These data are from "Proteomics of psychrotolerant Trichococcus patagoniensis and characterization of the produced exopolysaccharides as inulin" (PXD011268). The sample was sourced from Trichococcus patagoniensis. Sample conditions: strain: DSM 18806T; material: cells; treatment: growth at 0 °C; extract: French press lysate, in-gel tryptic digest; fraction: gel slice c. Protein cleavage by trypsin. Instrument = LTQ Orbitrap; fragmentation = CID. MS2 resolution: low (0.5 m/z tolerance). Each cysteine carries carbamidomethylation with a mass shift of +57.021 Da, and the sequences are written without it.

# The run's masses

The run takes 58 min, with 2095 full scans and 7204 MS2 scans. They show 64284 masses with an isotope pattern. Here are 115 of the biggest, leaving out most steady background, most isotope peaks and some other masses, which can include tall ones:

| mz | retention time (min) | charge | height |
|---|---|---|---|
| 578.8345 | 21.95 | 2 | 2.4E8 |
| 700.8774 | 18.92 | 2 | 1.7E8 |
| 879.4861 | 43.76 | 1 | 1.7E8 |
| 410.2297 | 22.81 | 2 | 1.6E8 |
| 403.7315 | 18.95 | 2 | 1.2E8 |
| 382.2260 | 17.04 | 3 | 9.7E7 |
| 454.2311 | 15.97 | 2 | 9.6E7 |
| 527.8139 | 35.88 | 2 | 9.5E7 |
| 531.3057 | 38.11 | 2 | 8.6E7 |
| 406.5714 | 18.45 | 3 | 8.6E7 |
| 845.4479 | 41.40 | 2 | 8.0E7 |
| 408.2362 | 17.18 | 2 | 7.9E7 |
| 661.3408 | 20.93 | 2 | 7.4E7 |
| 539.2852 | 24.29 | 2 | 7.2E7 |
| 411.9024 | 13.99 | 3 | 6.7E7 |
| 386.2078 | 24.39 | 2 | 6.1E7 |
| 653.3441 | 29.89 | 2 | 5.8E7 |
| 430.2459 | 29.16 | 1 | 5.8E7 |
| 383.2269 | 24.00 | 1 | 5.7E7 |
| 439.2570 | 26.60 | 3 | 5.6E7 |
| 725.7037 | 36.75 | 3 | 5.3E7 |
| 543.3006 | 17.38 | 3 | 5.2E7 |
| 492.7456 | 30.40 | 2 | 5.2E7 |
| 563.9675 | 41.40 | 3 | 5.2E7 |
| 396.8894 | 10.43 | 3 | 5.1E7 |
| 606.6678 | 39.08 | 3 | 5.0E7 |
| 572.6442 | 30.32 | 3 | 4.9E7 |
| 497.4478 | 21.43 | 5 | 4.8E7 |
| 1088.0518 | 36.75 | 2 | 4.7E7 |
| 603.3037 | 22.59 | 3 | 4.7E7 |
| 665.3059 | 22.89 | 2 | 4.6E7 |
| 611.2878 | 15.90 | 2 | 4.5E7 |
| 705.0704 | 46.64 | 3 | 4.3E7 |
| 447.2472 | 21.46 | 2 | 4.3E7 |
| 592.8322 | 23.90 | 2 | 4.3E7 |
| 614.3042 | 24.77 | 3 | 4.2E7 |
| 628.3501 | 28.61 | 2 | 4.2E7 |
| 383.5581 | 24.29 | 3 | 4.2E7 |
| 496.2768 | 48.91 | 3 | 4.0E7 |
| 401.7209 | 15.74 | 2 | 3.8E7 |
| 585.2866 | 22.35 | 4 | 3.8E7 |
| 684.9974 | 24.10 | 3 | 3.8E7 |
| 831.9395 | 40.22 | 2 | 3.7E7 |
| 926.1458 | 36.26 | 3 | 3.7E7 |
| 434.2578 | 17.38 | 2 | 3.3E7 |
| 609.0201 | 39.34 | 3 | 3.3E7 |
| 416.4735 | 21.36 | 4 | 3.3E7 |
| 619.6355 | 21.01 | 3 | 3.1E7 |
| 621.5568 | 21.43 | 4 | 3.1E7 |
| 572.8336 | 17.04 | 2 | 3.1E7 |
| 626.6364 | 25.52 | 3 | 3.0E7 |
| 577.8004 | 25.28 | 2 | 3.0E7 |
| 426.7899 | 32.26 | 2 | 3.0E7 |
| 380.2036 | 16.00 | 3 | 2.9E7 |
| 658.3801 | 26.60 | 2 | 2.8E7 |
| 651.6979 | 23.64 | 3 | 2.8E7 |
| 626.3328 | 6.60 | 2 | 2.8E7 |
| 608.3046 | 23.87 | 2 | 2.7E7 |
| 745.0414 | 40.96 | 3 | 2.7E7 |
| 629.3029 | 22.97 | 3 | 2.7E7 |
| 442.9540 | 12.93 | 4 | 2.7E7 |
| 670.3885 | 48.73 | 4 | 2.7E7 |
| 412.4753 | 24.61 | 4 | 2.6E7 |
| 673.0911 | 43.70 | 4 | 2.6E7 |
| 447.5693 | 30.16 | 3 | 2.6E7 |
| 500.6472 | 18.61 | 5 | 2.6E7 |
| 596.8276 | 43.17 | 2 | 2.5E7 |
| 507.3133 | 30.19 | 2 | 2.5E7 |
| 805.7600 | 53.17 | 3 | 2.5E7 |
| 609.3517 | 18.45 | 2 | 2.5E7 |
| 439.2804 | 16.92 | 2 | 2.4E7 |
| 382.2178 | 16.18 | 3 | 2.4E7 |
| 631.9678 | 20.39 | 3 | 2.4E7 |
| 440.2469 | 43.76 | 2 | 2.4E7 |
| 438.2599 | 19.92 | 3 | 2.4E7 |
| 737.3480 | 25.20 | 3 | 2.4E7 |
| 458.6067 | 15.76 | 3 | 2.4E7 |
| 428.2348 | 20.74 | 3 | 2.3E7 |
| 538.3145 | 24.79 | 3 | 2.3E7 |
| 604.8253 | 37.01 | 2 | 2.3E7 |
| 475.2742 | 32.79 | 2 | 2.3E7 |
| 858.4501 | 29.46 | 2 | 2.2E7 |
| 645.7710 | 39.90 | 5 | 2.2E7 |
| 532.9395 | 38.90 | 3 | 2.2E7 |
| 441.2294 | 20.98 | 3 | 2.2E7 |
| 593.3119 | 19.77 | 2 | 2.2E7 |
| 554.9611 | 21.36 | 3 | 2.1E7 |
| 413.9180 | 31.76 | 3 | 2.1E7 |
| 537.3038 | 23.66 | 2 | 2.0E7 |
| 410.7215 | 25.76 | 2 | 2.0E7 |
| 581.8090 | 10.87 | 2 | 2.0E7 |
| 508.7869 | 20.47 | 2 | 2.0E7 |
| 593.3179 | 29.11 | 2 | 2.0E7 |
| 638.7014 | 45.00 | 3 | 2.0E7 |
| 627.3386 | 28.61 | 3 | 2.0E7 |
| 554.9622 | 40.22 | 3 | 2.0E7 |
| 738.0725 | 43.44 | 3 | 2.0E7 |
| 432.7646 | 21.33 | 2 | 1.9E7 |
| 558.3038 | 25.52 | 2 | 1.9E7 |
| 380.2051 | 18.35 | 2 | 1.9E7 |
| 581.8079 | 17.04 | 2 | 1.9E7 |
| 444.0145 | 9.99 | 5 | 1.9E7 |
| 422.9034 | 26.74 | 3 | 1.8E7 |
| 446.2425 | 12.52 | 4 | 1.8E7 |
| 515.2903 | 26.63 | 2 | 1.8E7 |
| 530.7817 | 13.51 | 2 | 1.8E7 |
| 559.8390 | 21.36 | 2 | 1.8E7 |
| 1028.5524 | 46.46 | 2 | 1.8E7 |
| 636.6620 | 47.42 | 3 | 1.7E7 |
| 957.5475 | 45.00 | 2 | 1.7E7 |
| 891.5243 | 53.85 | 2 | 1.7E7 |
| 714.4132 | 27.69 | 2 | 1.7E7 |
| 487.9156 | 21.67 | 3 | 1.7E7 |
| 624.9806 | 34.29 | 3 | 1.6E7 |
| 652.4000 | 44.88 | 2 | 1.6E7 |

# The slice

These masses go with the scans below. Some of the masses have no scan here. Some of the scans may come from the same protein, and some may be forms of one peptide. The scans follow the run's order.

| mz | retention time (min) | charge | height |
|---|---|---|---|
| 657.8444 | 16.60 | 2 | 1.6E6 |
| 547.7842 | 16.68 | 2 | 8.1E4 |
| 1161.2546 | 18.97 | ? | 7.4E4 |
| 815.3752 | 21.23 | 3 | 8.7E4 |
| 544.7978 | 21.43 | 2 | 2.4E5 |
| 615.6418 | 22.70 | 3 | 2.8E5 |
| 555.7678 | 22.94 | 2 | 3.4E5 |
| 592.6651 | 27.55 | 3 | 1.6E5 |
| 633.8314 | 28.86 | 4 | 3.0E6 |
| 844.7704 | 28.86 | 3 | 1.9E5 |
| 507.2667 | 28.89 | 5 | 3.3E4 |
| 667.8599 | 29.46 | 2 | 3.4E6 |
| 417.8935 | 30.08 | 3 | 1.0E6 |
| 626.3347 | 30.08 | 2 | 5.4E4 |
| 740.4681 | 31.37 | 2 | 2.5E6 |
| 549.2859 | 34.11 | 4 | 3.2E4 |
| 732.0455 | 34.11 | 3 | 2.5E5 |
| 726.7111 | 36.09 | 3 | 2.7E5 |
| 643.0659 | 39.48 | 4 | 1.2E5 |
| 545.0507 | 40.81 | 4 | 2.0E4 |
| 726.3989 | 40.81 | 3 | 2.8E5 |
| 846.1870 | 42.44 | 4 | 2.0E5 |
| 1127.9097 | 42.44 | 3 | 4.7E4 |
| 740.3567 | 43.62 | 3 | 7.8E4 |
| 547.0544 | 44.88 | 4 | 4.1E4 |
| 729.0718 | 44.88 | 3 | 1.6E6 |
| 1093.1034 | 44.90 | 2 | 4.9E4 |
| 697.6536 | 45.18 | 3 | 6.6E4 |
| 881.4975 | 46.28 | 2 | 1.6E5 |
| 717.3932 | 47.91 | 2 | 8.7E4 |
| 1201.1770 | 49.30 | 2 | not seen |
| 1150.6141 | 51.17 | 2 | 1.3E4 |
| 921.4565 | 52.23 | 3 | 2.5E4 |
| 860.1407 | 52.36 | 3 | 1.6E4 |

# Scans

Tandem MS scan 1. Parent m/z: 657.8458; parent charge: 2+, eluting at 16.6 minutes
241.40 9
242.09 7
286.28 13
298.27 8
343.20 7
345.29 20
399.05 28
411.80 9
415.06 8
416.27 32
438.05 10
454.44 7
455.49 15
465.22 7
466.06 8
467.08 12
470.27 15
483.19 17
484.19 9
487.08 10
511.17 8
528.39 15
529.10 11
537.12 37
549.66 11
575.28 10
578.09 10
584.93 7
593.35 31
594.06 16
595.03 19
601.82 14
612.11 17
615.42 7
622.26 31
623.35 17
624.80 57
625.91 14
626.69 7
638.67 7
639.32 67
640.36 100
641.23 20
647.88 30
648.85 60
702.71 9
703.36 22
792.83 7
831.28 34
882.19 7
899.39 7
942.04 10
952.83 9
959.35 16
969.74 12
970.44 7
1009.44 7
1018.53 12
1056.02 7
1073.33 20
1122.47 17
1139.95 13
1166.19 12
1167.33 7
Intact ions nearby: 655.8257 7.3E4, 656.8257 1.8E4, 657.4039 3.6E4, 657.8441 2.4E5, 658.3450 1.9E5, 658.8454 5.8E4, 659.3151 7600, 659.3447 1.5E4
Proposed peptide: GAINQQTDAAGLR, 0.99
Assigned peaks:
mz,ion
345.29,y3
487.08,y5
703.36,y7
831.28,y8
959.35,y9
1073.33,y10
537.12,y10 2+
242.09,b3
612.11,b6
899.39,b9
970.44,b10
399.05,y4-NH3
343.20,y7-H2O 2+
466.06,b5-H2O
467.08,b5-NH3
595.03,b6-NH3
882.19,b9-NH3
1009.44,b11-H2O
1122.47,b12-H2O
416.27,y4 or y8 2+
594.06,b6-H2O or y11 2+
648.85,p-H2O 2+

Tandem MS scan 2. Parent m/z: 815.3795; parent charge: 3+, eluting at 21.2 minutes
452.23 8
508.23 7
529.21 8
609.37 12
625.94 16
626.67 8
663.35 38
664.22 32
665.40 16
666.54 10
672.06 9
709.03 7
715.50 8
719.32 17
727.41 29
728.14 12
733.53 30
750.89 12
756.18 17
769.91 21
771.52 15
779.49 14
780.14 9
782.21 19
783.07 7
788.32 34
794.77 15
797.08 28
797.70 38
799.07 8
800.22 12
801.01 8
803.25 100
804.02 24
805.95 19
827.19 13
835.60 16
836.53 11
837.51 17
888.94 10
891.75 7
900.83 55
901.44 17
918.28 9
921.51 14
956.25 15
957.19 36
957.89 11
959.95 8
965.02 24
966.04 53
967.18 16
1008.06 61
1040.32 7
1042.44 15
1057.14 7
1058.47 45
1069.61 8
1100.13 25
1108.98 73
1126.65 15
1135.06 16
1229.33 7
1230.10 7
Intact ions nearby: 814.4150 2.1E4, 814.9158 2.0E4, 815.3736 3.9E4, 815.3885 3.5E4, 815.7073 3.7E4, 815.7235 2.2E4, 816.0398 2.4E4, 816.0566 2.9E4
Proposed peptide: LNTTTIYVTHDQTEAM[+15.9949]TM[+15.9949]ADR, 0.99
Assigned peaks:
mz,ion
508.23,y4
609.37,y5
756.18,y6
827.19,y7
956.25,y8
529.21,y9 2+
719.32,y12 2+
769.91,y13 2+
900.83,y15 2+
957.19,y16 2+
1008.06,y17 2+
1058.47,y18 2+
1108.98,y19 2+
1042.44,b18 2+
1040.32,y9-NH3
959.95,b17-H2O 2+
1126.65,b20-H2O 2+ or b10-H2O

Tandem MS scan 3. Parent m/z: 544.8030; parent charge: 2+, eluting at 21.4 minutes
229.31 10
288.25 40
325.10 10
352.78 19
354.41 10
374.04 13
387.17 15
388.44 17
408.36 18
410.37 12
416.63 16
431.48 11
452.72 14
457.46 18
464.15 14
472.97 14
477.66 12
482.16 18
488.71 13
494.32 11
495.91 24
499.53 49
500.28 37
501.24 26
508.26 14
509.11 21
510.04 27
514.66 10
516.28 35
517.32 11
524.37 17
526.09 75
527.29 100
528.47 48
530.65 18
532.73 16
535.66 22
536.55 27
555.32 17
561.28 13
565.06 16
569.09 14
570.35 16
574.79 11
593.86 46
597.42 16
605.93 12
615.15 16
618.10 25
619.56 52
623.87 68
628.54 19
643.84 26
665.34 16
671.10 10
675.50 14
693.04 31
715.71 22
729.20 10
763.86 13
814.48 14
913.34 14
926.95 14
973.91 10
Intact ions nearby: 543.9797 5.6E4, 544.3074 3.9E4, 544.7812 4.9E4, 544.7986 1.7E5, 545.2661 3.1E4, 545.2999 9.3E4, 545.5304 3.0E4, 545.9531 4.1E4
Proposed peptide: no reliable match

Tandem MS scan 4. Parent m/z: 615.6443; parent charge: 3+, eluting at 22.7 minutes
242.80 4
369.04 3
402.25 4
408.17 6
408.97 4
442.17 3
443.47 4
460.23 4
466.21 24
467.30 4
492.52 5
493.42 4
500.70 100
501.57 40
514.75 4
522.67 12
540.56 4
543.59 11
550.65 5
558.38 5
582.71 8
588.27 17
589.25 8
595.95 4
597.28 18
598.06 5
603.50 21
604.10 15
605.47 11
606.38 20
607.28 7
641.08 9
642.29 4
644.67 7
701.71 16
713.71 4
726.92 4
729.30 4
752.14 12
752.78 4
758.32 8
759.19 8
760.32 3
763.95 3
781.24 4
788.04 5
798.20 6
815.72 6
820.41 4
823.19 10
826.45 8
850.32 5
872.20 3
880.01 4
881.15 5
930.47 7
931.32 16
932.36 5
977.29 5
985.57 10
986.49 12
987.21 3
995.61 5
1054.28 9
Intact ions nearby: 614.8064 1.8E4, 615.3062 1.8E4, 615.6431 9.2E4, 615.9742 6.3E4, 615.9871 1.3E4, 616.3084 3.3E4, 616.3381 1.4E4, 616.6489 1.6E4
Proposed peptide: QAAATNPTIM[+15.9949]TGFNVHR, 0.90
Assigned peaks:
mz,ion
729.30,y6
701.71,y12 2+
752.14,y13 2+
788.04,y14 2+
823.19,y15 2+
758.32,b15-H2O 2+

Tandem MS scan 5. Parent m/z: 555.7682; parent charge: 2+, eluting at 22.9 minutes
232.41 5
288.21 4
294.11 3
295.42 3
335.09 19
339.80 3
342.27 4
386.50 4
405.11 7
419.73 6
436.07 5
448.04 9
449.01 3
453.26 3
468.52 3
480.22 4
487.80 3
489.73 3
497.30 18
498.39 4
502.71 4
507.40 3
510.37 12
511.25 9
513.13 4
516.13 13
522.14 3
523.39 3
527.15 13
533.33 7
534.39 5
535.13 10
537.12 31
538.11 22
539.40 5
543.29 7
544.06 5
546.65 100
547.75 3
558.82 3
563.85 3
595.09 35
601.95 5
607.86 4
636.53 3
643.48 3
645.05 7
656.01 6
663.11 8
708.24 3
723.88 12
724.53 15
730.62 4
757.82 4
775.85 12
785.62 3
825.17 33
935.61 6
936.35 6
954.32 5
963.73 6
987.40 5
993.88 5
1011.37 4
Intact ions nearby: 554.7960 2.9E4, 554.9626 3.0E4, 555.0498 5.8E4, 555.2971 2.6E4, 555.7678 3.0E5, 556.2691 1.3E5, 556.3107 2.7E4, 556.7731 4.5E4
Proposed peptide: VGETEFICR, 0.99
Assigned peaks:
mz,ion
335.09,y2
448.04,y3
595.09,y4
723.88,y5
825.17,y6
954.32,y7
1011.37,y8
516.13,b5
663.11,b6
497.30,y8-H2O 2+
645.05,b6-H2O
546.65,p-H2O 2+
449.01,y3 M+1

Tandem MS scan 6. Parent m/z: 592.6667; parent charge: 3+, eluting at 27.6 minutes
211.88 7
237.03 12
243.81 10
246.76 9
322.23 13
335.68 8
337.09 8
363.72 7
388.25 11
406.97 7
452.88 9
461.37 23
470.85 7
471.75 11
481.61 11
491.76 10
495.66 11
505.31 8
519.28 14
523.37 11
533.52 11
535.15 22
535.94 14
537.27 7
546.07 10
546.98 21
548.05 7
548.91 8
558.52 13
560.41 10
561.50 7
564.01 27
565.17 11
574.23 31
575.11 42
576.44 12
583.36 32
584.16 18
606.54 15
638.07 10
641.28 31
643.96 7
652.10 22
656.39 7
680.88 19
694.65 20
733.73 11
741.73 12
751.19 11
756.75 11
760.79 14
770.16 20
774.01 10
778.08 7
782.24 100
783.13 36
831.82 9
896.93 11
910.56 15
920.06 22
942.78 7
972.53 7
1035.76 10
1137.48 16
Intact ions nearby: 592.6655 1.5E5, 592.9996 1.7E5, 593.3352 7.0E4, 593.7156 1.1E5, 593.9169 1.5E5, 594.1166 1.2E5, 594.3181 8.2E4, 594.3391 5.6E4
Proposed peptide: IVIM[+15.9949]KDGFVQQIGSPK, 0.95
Assigned peaks:
mz,ion
388.25,y4
782.24,y14 2+
831.82,y15 2+
574.23,b10 2+
583.36,b5-H2O

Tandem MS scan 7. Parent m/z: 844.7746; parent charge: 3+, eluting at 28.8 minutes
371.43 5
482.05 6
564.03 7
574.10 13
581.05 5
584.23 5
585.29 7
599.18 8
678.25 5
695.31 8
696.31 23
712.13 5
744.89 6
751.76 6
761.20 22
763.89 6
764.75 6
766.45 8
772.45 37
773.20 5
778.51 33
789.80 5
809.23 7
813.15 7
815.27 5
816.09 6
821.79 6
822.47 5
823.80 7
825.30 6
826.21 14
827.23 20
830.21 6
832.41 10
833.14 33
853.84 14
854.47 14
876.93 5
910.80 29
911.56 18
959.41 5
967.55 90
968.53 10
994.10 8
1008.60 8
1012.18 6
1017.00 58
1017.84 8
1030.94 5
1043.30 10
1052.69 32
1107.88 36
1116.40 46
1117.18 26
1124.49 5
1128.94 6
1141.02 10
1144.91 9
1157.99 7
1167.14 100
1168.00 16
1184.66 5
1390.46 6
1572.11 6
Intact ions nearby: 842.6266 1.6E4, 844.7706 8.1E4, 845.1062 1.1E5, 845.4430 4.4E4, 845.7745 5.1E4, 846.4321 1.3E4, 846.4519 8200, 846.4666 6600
Proposed peptide: AQTQAVLNGEEPVAHILPCGGDKK, 0.99
Assigned peaks:
mz,ion
825.30,y15 2+
853.84,y16 2+
910.80,y17 2+
967.55,y18 2+
1017.00,y19 2+
1052.69,y20 2+
1116.40,y21 2+
744.89,y21 3+
1167.14,y22 2+
778.51,y22 3+
599.18,b6
830.21,b16 2+
695.31,b7-NH3
1184.66,b23-H2O 2+
761.20,y14 2+ or y7
1043.30,b20 2+ or y20-H2O 2+

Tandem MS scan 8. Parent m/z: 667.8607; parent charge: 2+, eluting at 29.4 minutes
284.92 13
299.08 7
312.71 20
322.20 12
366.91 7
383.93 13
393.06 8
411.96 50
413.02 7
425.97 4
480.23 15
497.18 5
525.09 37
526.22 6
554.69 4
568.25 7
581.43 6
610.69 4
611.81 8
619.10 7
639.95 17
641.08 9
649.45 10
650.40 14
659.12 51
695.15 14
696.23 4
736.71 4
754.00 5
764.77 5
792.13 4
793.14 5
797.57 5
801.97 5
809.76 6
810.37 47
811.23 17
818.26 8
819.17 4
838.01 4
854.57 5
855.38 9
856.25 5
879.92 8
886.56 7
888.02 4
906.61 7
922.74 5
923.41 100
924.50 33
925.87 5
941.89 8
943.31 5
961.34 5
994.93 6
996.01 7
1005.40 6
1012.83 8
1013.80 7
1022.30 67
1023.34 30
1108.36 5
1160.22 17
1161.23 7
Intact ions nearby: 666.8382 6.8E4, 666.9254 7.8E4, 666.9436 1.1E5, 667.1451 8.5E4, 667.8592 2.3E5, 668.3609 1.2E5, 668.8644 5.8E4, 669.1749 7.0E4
Proposed peptide: AGAIVIDNTSAFR, 0.99
Assigned peaks:
mz,ion
322.20,y2
393.06,y3
480.23,y4
695.15,y6
810.37,y7
923.41,y8
1022.30,y9
568.25,y10 2+
312.71,b4
411.96,b5
525.09,b6
639.95,b7
855.38,b9
1160.22,b12
792.13,y7-H2O
793.14,y7-NH3
1005.40,y9-NH3
284.92,a4
383.93,a5
497.18,a6
659.12,p-H2O 2+
413.02,b5 M+1
526.22,b6 M+1
641.08,b7 M+1
696.23,y6 M+1
811.23,y7 M+1
856.25,b9 M+1
924.50,y8 M+1
1023.34,y9 M+1
1161.23,b12 M+1

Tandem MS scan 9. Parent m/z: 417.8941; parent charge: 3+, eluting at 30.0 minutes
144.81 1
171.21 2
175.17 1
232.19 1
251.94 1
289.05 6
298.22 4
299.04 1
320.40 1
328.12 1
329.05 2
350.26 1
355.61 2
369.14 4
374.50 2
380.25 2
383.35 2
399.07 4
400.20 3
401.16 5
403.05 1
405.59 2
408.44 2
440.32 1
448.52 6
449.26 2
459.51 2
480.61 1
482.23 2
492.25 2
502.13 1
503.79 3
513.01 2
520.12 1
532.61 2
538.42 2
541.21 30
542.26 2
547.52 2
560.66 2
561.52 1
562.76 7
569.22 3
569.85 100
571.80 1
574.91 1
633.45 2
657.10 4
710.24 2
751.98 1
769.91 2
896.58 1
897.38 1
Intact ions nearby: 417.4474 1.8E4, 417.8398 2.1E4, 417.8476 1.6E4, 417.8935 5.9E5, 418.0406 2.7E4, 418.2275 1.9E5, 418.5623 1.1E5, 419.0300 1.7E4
Proposed peptide: IGGQWDLIHGR, 0.99
Assigned peaks:
mz,ion
369.14,y3
482.23,y4
298.22,y5 2+
710.24,y6
355.61,y6 2+
448.52,y7 2+
541.21,y9 2+
569.85,y10 2+
657.10,b6
503.79,y8-H2O 2+

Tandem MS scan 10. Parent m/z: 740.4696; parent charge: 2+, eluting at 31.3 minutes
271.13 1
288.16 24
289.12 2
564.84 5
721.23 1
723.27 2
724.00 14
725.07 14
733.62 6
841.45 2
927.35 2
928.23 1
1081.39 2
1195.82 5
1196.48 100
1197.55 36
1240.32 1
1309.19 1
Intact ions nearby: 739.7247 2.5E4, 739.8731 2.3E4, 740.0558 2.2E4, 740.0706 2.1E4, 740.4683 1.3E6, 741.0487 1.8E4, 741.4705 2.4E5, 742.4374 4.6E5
Proposed peptide: no reliable match

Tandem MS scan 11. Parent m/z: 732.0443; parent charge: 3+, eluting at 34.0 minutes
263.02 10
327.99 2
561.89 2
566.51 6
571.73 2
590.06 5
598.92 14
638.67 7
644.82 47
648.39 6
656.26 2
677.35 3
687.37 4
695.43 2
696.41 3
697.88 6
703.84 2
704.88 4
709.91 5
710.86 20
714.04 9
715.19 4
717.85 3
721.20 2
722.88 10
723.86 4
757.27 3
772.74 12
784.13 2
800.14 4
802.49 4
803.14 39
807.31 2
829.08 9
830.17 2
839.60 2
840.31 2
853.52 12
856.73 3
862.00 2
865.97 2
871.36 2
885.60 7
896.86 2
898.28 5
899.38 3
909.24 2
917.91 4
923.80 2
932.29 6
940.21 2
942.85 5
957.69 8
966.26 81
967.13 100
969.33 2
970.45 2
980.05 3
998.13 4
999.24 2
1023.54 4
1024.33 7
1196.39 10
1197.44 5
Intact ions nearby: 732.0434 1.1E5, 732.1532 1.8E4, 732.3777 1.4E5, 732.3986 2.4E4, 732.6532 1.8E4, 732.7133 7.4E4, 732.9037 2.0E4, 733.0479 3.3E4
Proposed peptide: M[+15.9949]DPETPLVVPEVNPEDLRK, 0.99
Assigned peaks:
mz,ion
757.27,y6
871.36,y7
1196.39,y10
598.92,y10 2+
648.39,y11 2+
697.88,y12 2+
803.14,y14 2+
853.52,y15 2+
917.91,y16 2+
966.26,y17 2+
644.82,y17 3+
263.02,b2
590.06,b5
800.14,b7
957.69,y17-H2O 2+
1197.44,y10 M+1

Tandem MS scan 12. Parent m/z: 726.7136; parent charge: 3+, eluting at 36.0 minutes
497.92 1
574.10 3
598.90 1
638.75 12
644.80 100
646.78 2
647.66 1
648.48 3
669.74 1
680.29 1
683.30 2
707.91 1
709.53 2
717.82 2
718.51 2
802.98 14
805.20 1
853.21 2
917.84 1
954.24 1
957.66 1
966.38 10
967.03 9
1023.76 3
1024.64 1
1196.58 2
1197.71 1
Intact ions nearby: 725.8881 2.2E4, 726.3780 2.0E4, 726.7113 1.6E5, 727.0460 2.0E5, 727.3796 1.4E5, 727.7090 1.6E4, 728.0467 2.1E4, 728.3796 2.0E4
Against scan 11, the neutral mass is about 15.99 Da lighter. Shared peaks include that scan's y10, y11 2+, y14 2+, y17 2+ and y17 3+. Moved by the same mass: that scan's b5 to 574.10.
Proposed peptide: MDPETPLVVPEVNPEDLRK, 0.90
Assigned peaks:
mz,ion
1196.58,y10
648.48,y11 2+
802.98,y14 2+
966.38,y17 2+
644.80,y17 3+
574.10,b5
638.75,y17-H2O 3+
1197.71,y10 M+1

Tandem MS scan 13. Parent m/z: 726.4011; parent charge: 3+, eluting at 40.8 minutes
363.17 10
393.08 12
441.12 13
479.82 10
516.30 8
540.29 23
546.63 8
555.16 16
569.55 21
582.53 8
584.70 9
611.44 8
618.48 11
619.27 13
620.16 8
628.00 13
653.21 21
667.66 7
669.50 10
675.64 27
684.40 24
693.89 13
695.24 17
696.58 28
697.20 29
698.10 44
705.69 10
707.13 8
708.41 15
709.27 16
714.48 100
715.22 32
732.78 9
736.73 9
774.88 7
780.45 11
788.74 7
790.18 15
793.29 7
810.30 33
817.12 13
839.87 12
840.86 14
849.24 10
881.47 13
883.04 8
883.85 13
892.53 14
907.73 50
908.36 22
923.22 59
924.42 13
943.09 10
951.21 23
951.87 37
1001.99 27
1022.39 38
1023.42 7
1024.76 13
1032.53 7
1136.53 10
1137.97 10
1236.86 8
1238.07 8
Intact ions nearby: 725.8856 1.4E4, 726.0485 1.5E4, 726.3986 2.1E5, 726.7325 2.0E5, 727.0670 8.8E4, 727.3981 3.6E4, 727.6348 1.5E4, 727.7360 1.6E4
Relative to scan 8, the neutral mass is about 842.47 Da heavier. The peaks in common include scan 8's y3, y6, y7, y8 and y9.
Proposed peptide: QFSPAAIKAGAIVIDNTSAFR, 0.99
Assigned peaks:
mz,ion
393.08,y3
695.24,y6
810.30,y7
923.22,y8
1022.39,y9
667.66,y13 2+
788.74,y15 2+
907.73,y18 2+
951.87,y19 2+
363.17,b3
715.22,b7
628.00,b13 2+
684.40,b14 2+
1001.99,b20 2+
793.29,y7-NH3
732.78,b15-H2O 2+
883.85,b18-H2O 2+
924.42,y8 M+1
1023.42,y9 M+1

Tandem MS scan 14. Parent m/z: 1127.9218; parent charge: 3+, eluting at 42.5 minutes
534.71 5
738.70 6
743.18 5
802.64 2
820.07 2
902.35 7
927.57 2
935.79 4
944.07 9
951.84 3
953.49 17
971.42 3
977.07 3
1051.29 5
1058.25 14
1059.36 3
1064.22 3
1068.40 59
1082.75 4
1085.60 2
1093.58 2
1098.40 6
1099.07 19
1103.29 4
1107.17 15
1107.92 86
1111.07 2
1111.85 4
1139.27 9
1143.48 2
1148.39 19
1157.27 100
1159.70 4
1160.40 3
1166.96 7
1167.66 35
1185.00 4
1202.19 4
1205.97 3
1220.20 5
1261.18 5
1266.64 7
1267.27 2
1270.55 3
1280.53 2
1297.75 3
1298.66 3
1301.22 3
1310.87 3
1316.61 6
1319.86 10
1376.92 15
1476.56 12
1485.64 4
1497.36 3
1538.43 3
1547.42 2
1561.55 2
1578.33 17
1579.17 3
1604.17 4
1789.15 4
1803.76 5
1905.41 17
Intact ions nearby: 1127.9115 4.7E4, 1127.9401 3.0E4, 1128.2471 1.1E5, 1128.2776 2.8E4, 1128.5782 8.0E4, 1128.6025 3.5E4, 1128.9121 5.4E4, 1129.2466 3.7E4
Proposed peptide: AGAIVIDNTSAFRM[+15.9949]DPETPLVVPEVNPEDLR, 0.99
Assigned peaks:
mz,ion
743.18,y6
971.42,y8
1068.40,y9
534.71,y9 2+
1167.66,y10
1266.64,y11
1476.56,y13
1803.76,y16
902.35,y16 2+
1185.00,y20 2+
1485.64,y26 2+
1160.40,b12
1316.61,b13
1578.33,b15
953.49,b18 2+
1058.25,b20 2+
1107.92,b21 2+
1157.27,b22 2+
1205.97,b23 2+
1270.55,b24 2+
1319.86,b25 2+
1376.92,b26 2+
1604.17,b30 2+
1051.29,y9-NH3
1143.48,b12-NH3
1561.55,b15-NH3
1099.07,b21-H2O 2+
1148.39,b22-H2O 2+
1579.17,b15 M+1

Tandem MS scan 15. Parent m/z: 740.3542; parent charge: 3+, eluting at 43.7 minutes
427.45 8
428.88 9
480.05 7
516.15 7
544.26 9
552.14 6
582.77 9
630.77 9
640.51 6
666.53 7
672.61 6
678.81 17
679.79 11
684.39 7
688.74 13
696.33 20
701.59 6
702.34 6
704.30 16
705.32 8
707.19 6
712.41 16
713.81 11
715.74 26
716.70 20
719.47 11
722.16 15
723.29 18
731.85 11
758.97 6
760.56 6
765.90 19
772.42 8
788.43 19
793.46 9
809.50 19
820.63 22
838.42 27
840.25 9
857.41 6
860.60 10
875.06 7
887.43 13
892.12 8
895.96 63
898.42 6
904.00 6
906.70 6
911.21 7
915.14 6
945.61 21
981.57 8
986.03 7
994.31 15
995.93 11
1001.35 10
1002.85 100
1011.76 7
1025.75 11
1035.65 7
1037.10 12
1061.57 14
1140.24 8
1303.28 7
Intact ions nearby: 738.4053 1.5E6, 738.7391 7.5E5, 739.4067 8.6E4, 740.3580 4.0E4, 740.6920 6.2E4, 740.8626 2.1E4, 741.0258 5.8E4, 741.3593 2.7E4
Proposed peptide: DVDVDNGFHM[+15.9949]WVVSDNLLK, 0.99
Assigned peaks:
mz,ion
788.43,y7
887.43,y8
838.42,y14 2+
895.96,y15 2+
945.61,y16 2+
630.77,y16 3+
1002.85,y17 2+
544.26,b5
765.90,b13 2+
809.50,b14 2+
1037.10,b18 2+
772.42,y13-H2O 2+

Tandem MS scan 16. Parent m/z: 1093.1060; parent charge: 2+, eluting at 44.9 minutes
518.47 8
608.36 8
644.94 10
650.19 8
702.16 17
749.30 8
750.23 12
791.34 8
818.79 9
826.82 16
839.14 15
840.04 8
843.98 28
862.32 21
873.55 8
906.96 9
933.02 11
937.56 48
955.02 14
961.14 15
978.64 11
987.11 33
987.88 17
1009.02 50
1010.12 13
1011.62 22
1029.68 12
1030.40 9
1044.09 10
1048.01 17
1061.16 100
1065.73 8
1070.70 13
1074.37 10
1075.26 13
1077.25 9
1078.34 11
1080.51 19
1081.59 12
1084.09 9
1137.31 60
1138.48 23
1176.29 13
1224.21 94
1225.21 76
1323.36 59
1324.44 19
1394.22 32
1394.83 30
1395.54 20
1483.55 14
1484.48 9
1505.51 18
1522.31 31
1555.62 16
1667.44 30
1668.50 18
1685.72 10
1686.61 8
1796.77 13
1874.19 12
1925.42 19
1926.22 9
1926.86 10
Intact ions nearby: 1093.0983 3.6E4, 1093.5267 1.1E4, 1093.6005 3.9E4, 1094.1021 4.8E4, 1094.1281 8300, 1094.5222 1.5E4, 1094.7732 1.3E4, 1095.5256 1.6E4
Proposed peptide: VIVSTYQAVSGAGLHALEELK, 0.99
Assigned peaks:
mz,ion
702.16,y6
839.14,y7
1080.51,y10
1137.31,y11
1224.21,y12
1323.36,y13
1685.72,y16
937.56,y18 2+
987.11,y19 2+
791.34,b7
862.32,b8
961.14,b9
1176.29,b12
1483.55,b15
1667.44,b17
1796.77,b18
1505.51,y15-NH3
644.94,b6-H2O
1030.40,b10-H2O
1084.09,p-H2O 2+
840.04,y7 M+1
1081.59,y10 M+1
1138.48,y11 M+1
1225.21,y12 M+1
1324.44,y13 M+1
1484.48,b15 M+1
1668.50,b17 M+1
1686.61,y16 M+1

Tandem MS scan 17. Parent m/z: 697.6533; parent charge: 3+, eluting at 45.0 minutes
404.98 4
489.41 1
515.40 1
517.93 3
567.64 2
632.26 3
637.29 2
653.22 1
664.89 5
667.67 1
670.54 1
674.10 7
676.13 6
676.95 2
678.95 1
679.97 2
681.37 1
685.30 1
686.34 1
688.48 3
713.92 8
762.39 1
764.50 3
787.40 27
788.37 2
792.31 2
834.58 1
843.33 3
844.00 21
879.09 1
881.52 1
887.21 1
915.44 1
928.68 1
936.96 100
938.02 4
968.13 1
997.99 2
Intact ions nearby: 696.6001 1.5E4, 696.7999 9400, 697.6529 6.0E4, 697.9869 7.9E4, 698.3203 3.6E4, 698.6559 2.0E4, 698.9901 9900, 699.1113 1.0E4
Proposed peptide: AM[+15.9949]WLFYEHPESDFFGAK, 0.90
Assigned peaks:
mz,ion
632.26,y11 2+
713.92,y12 2+
787.40,y13 2+
844.00,y14 2+
936.96,y15 2+
517.93,b4
664.89,b5

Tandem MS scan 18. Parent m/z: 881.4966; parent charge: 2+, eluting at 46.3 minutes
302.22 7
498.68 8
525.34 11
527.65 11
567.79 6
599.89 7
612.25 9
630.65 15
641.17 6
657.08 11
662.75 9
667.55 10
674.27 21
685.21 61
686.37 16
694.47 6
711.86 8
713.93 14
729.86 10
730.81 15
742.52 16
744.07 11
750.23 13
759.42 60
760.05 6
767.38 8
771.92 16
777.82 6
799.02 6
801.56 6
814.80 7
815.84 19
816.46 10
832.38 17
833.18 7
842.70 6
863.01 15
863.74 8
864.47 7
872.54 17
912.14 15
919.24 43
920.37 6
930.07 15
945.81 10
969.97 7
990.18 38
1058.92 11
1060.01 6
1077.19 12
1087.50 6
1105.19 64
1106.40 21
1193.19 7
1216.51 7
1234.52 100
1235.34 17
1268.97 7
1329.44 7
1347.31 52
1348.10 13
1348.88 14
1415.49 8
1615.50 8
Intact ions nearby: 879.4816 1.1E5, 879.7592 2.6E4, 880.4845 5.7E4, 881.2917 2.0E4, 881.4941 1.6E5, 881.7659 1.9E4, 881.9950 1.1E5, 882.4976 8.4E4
Proposed peptide: MLGLLEDASFPIKSLK, 0.99
Assigned peaks:
mz,ion
685.21,y6
832.38,y7
919.24,y8
990.18,y9
1105.19,y10
1234.52,y11
1347.31,y12
674.27,y12 2+
730.81,y13 2+
759.42,y14 2+
815.84,y15 2+
657.08,b6
771.92,b7
930.07,b9
1077.19,b10
1415.49,b13
1615.50,b15
1216.51,y11-H2O
1329.44,y12-H2O
750.23,y14-H2O 2+
912.14,b9-H2O
744.07,a7
686.37,y6 M+1
920.37,y8 M+1
1235.34,y11 M+1

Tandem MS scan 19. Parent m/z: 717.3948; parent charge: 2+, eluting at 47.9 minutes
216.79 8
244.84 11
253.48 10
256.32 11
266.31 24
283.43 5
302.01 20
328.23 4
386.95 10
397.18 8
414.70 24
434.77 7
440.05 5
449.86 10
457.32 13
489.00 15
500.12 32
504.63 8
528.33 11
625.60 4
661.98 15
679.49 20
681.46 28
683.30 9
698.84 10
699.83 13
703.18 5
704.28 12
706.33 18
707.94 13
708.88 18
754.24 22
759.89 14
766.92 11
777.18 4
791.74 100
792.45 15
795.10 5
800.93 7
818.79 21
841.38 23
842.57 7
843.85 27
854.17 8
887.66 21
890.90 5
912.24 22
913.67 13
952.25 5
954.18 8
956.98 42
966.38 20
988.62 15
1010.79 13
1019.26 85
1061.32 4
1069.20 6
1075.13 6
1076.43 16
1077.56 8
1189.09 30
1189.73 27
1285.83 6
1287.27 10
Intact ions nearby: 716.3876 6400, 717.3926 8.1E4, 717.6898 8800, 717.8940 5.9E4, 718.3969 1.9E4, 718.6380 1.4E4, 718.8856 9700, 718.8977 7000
Proposed peptide: MLGLLEDASFPIK, 0.99
Assigned peaks:
mz,ion
777.18,y7
1019.26,y9
1189.73,y11
244.84,b2
302.01,b3
528.33,b5
397.18,b4-H2O
754.24,b7-H2O
912.24,b9-H2O
500.12,a5

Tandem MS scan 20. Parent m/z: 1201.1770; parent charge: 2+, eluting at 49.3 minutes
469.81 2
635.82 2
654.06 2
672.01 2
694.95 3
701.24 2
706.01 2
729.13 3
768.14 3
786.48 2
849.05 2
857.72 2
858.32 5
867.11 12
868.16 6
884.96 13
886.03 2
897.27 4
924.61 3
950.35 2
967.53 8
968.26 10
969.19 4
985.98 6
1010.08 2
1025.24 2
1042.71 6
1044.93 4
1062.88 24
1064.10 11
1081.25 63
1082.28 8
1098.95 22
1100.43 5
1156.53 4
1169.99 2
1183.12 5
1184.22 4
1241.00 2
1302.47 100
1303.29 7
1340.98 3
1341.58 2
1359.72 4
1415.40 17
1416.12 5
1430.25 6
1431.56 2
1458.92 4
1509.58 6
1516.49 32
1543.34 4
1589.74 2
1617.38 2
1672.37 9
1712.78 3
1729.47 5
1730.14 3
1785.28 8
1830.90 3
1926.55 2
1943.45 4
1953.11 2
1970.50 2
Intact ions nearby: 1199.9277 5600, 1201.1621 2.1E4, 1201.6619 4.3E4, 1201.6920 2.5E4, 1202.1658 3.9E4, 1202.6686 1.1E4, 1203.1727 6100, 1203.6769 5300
Proposed peptide: TATIALTNVTLPYALEIANQGAR, 0.90
Assigned peaks:
mz,ion
729.13,y7
858.32,y8
1302.47,y12
1415.40,y13
1516.49,y14
1830.90,y17
786.48,b8
1359.72,b13
1712.78,y16-NH3
768.14,b8-H2O
867.11,b9-H2O
968.26,b10-H2O
1081.25,b11-H2O
1341.58,b13-H2O
1303.29,y12 M+1

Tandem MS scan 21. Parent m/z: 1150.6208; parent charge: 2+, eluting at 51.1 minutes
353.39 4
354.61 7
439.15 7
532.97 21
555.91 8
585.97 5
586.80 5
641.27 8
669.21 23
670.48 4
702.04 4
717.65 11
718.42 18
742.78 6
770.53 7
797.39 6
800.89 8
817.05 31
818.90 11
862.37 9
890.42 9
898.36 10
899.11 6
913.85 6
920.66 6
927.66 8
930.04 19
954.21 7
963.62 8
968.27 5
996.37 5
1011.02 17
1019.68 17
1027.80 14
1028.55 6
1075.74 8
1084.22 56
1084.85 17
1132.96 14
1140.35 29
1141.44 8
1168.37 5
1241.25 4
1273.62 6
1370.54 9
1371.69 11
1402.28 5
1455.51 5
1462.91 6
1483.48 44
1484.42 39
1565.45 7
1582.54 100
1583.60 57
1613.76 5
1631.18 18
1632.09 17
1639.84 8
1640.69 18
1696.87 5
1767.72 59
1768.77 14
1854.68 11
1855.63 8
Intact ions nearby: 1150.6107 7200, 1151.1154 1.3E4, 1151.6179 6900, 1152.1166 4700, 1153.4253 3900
Proposed peptide: VRQTAITQEITEIVGGASALEN, 0.99
Assigned peaks:
mz,ion
532.97,y5
817.05,y9
930.04,y10
1273.62,y13
1402.28,y14
555.91,b5
669.21,b6
898.36,b8
1140.35,b10
1241.25,b11
1370.54,b12
1483.48,b13
1582.54,b14
1639.84,b15
1696.87,b16
1767.72,b17
1854.68,b18
927.66,b18 2+
1084.22,b21 2+
585.97,y6-H2O
1565.45,b14-NH3
641.27,a6
1455.51,a13
1484.42,b13 M+1
1583.60,b14 M+1
1768.77,b17 M+1
1855.63,b18 M+1

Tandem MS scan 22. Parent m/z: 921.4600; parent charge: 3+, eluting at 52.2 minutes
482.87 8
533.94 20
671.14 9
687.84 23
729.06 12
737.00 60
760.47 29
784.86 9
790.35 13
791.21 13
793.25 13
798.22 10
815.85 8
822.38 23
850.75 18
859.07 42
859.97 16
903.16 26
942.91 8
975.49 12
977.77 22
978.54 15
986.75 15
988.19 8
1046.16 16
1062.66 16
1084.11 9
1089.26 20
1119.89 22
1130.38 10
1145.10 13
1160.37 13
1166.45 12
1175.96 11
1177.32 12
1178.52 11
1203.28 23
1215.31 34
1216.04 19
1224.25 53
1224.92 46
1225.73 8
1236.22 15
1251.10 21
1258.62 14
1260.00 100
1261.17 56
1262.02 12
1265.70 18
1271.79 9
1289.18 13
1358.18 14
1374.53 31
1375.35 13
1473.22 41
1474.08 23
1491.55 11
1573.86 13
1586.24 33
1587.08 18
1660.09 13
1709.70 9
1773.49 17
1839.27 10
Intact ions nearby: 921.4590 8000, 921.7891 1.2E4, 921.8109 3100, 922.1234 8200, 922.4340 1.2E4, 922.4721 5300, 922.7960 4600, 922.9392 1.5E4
Proposed peptide: M[+15.9949]IAGLEDISEGELVIGDTLM[+15.9949]NDVAPK, 0.90
Assigned peaks:
mz,ion
790.35,y7
903.16,y8
815.85,y15 2+
1216.04,y23 2+
859.07,b8
1374.53,b13
687.84,b13 2+
737.00,b14 2+
822.38,b16 2+
986.75,b19 2+
1224.25,b23 2+
1260.00,b24 2+
784.86,b15-H2O 2+
977.77,b19-H2O 2+
859.97,b8 M+1
1375.35,b13 M+1

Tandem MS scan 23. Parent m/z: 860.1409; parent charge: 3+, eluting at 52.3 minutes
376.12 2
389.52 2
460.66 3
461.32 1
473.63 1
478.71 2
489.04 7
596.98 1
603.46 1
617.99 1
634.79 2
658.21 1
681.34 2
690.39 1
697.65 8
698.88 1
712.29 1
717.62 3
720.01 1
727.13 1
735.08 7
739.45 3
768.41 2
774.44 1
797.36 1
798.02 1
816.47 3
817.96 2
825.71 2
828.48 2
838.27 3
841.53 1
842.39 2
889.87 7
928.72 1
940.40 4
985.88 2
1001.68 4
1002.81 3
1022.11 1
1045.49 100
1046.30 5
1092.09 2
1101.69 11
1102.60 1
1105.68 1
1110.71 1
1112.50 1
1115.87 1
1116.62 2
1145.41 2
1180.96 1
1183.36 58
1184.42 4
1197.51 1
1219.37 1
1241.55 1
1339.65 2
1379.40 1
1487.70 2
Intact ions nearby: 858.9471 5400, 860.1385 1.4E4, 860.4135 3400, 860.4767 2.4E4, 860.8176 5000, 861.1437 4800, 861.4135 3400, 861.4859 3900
Proposed peptide: LVYLPLTADGFVDVEKSAEVITAK, 0.90
Assigned peaks:
mz,ion
889.87,y17 2+
940.40,y18 2+
1045.49,y20 2+
697.65,y20 3+
1101.69,y21 2+
735.08,y21 3+
1183.36,y22 2+

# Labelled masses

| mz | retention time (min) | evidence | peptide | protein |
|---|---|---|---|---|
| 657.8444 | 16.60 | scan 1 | GAINQQTDAAGLR | tyrS |
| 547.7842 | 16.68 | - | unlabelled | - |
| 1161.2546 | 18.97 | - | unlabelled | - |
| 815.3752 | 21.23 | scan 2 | LNTTTIYVTHDQTEAM[+15.9949]TM[+15.9949]ADR | Carbohydrate ABC transporter ATP-binding protein (CUT1 family) (A0A2T5IJI8) |
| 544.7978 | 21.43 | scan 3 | unlabelled | - |
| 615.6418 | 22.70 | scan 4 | QAAATNPTIM[+15.9949]TGFNVHR | Alanine dehydrogenase (A0A2T5INL8) |
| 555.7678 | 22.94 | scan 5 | VGETEFICR | Carbohydrate ABC transporter ATP-binding protein (CUT1 family) (A0A2T5IJI8) |
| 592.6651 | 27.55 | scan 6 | IVIM[+15.9949]KDGFVQQIGSPK | Carbohydrate ABC transporter ATP-binding protein (CUT1 family) (A0A2T5IJI8) |
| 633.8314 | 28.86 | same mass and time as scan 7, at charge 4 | AQTQAVLNGEEPVAHILPCGGDKK | asd |
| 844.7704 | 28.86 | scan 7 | AQTQAVLNGEEPVAHILPCGGDKK | asd |
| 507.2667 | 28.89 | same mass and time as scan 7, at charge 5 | AQTQAVLNGEEPVAHILPCGGDKK | asd |
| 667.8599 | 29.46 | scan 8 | AGAIVIDNTSAFR | asd |
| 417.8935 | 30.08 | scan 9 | IGGQWDLIHGR | Aldehyde-alcohol dehydrogenase (A0A2T5I843) |
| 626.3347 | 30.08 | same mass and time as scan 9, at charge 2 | IGGQWDLIHGR | Aldehyde-alcohol dehydrogenase (A0A2T5I843) |
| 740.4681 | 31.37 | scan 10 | probably a PEG-type polymer or detergent, in a series 44.026 Da apart in neutral mass | - |
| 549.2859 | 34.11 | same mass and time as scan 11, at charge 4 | M[+15.9949]DPETPLVVPEVNPEDLRK | asd |
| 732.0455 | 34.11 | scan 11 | M[+15.9949]DPETPLVVPEVNPEDLRK | asd |
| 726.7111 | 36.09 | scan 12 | MDPETPLVVPEVNPEDLRK | asd |
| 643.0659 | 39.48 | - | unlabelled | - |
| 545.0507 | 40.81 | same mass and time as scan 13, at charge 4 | QFSPAAIKAGAIVIDNTSAFR | asd |
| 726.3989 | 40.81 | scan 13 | QFSPAAIKAGAIVIDNTSAFR | asd |
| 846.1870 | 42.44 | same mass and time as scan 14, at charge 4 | AGAIVIDNTSAFRM[+15.9949]DPETPLVVPEVNPEDLR | asd |
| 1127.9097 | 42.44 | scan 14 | AGAIVIDNTSAFRM[+15.9949]DPETPLVVPEVNPEDLR | asd |
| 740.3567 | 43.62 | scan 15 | DVDVDNGFHM[+15.9949]WVVSDNLLK | asd |
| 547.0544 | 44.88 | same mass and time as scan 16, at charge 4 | VIVSTYQAVSGAGLHALEELK | asd |
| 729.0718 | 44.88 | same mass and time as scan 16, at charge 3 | VIVSTYQAVSGAGLHALEELK | asd |
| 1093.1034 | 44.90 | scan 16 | VIVSTYQAVSGAGLHALEELK | asd |
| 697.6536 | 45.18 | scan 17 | AM[+15.9949]WLFYEHPESDFFGAK | Aldehyde-alcohol dehydrogenase (A0A2T5I843) |
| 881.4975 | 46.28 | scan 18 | MLGLLEDASFPIKSLK | asd |
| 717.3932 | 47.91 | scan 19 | MLGLLEDASFPIK | asd |
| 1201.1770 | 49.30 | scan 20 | TATIALTNVTLPYALEIANQGAR | Alanine dehydrogenase (A0A2T5INL8) |
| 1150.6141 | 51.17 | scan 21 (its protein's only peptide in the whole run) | VRQTAITQEITEIVGGASALEN | atpG (rests on one peptide) |
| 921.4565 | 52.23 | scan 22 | M[+15.9949]IAGLEDISEGELVIGDTLM[+15.9949]NDVAPK | Carbohydrate ABC transporter ATP-binding protein (CUT1 family) (A0A2T5IJI8) |
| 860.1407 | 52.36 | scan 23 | LVYLPLTADGFVDVEKSAEVITAK | cysteine desulfurase (A0A2T5IIS8) |

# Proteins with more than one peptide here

- Scans 2, 5, 6 and 22: 4 peptides of Carbohydrate ABC transporter ATP-binding protein (CUT1 family) (C8U37_11175, A0A2T5IJI8). These scans cover residues 50-75, 185-221 and 325-333 of its 369 residues.
- Scans 4 and 20: 2 peptides of Alanine dehydrogenase (C8U37_10420, A0A2T5INL8). These scans cover residues 311-350 of its 373 residues.
- Scans 7, 8, 11, 12, 13, 14, 15, 16, 18 and 19: 9 peptides of Aspartate-semialdehyde dehydrogenase (asd, A0A2T5IRF1). These scans cover residues 20-35, 81-120, 151-195 and 309-327 of its 346 residues.
- Scans 9 and 17: 2 peptides of Aldehyde-alcohol dehydrogenase (C8U37_1337, A0A2T5I843). These scans cover residues 563-579 and 735-745 of its 867 residues.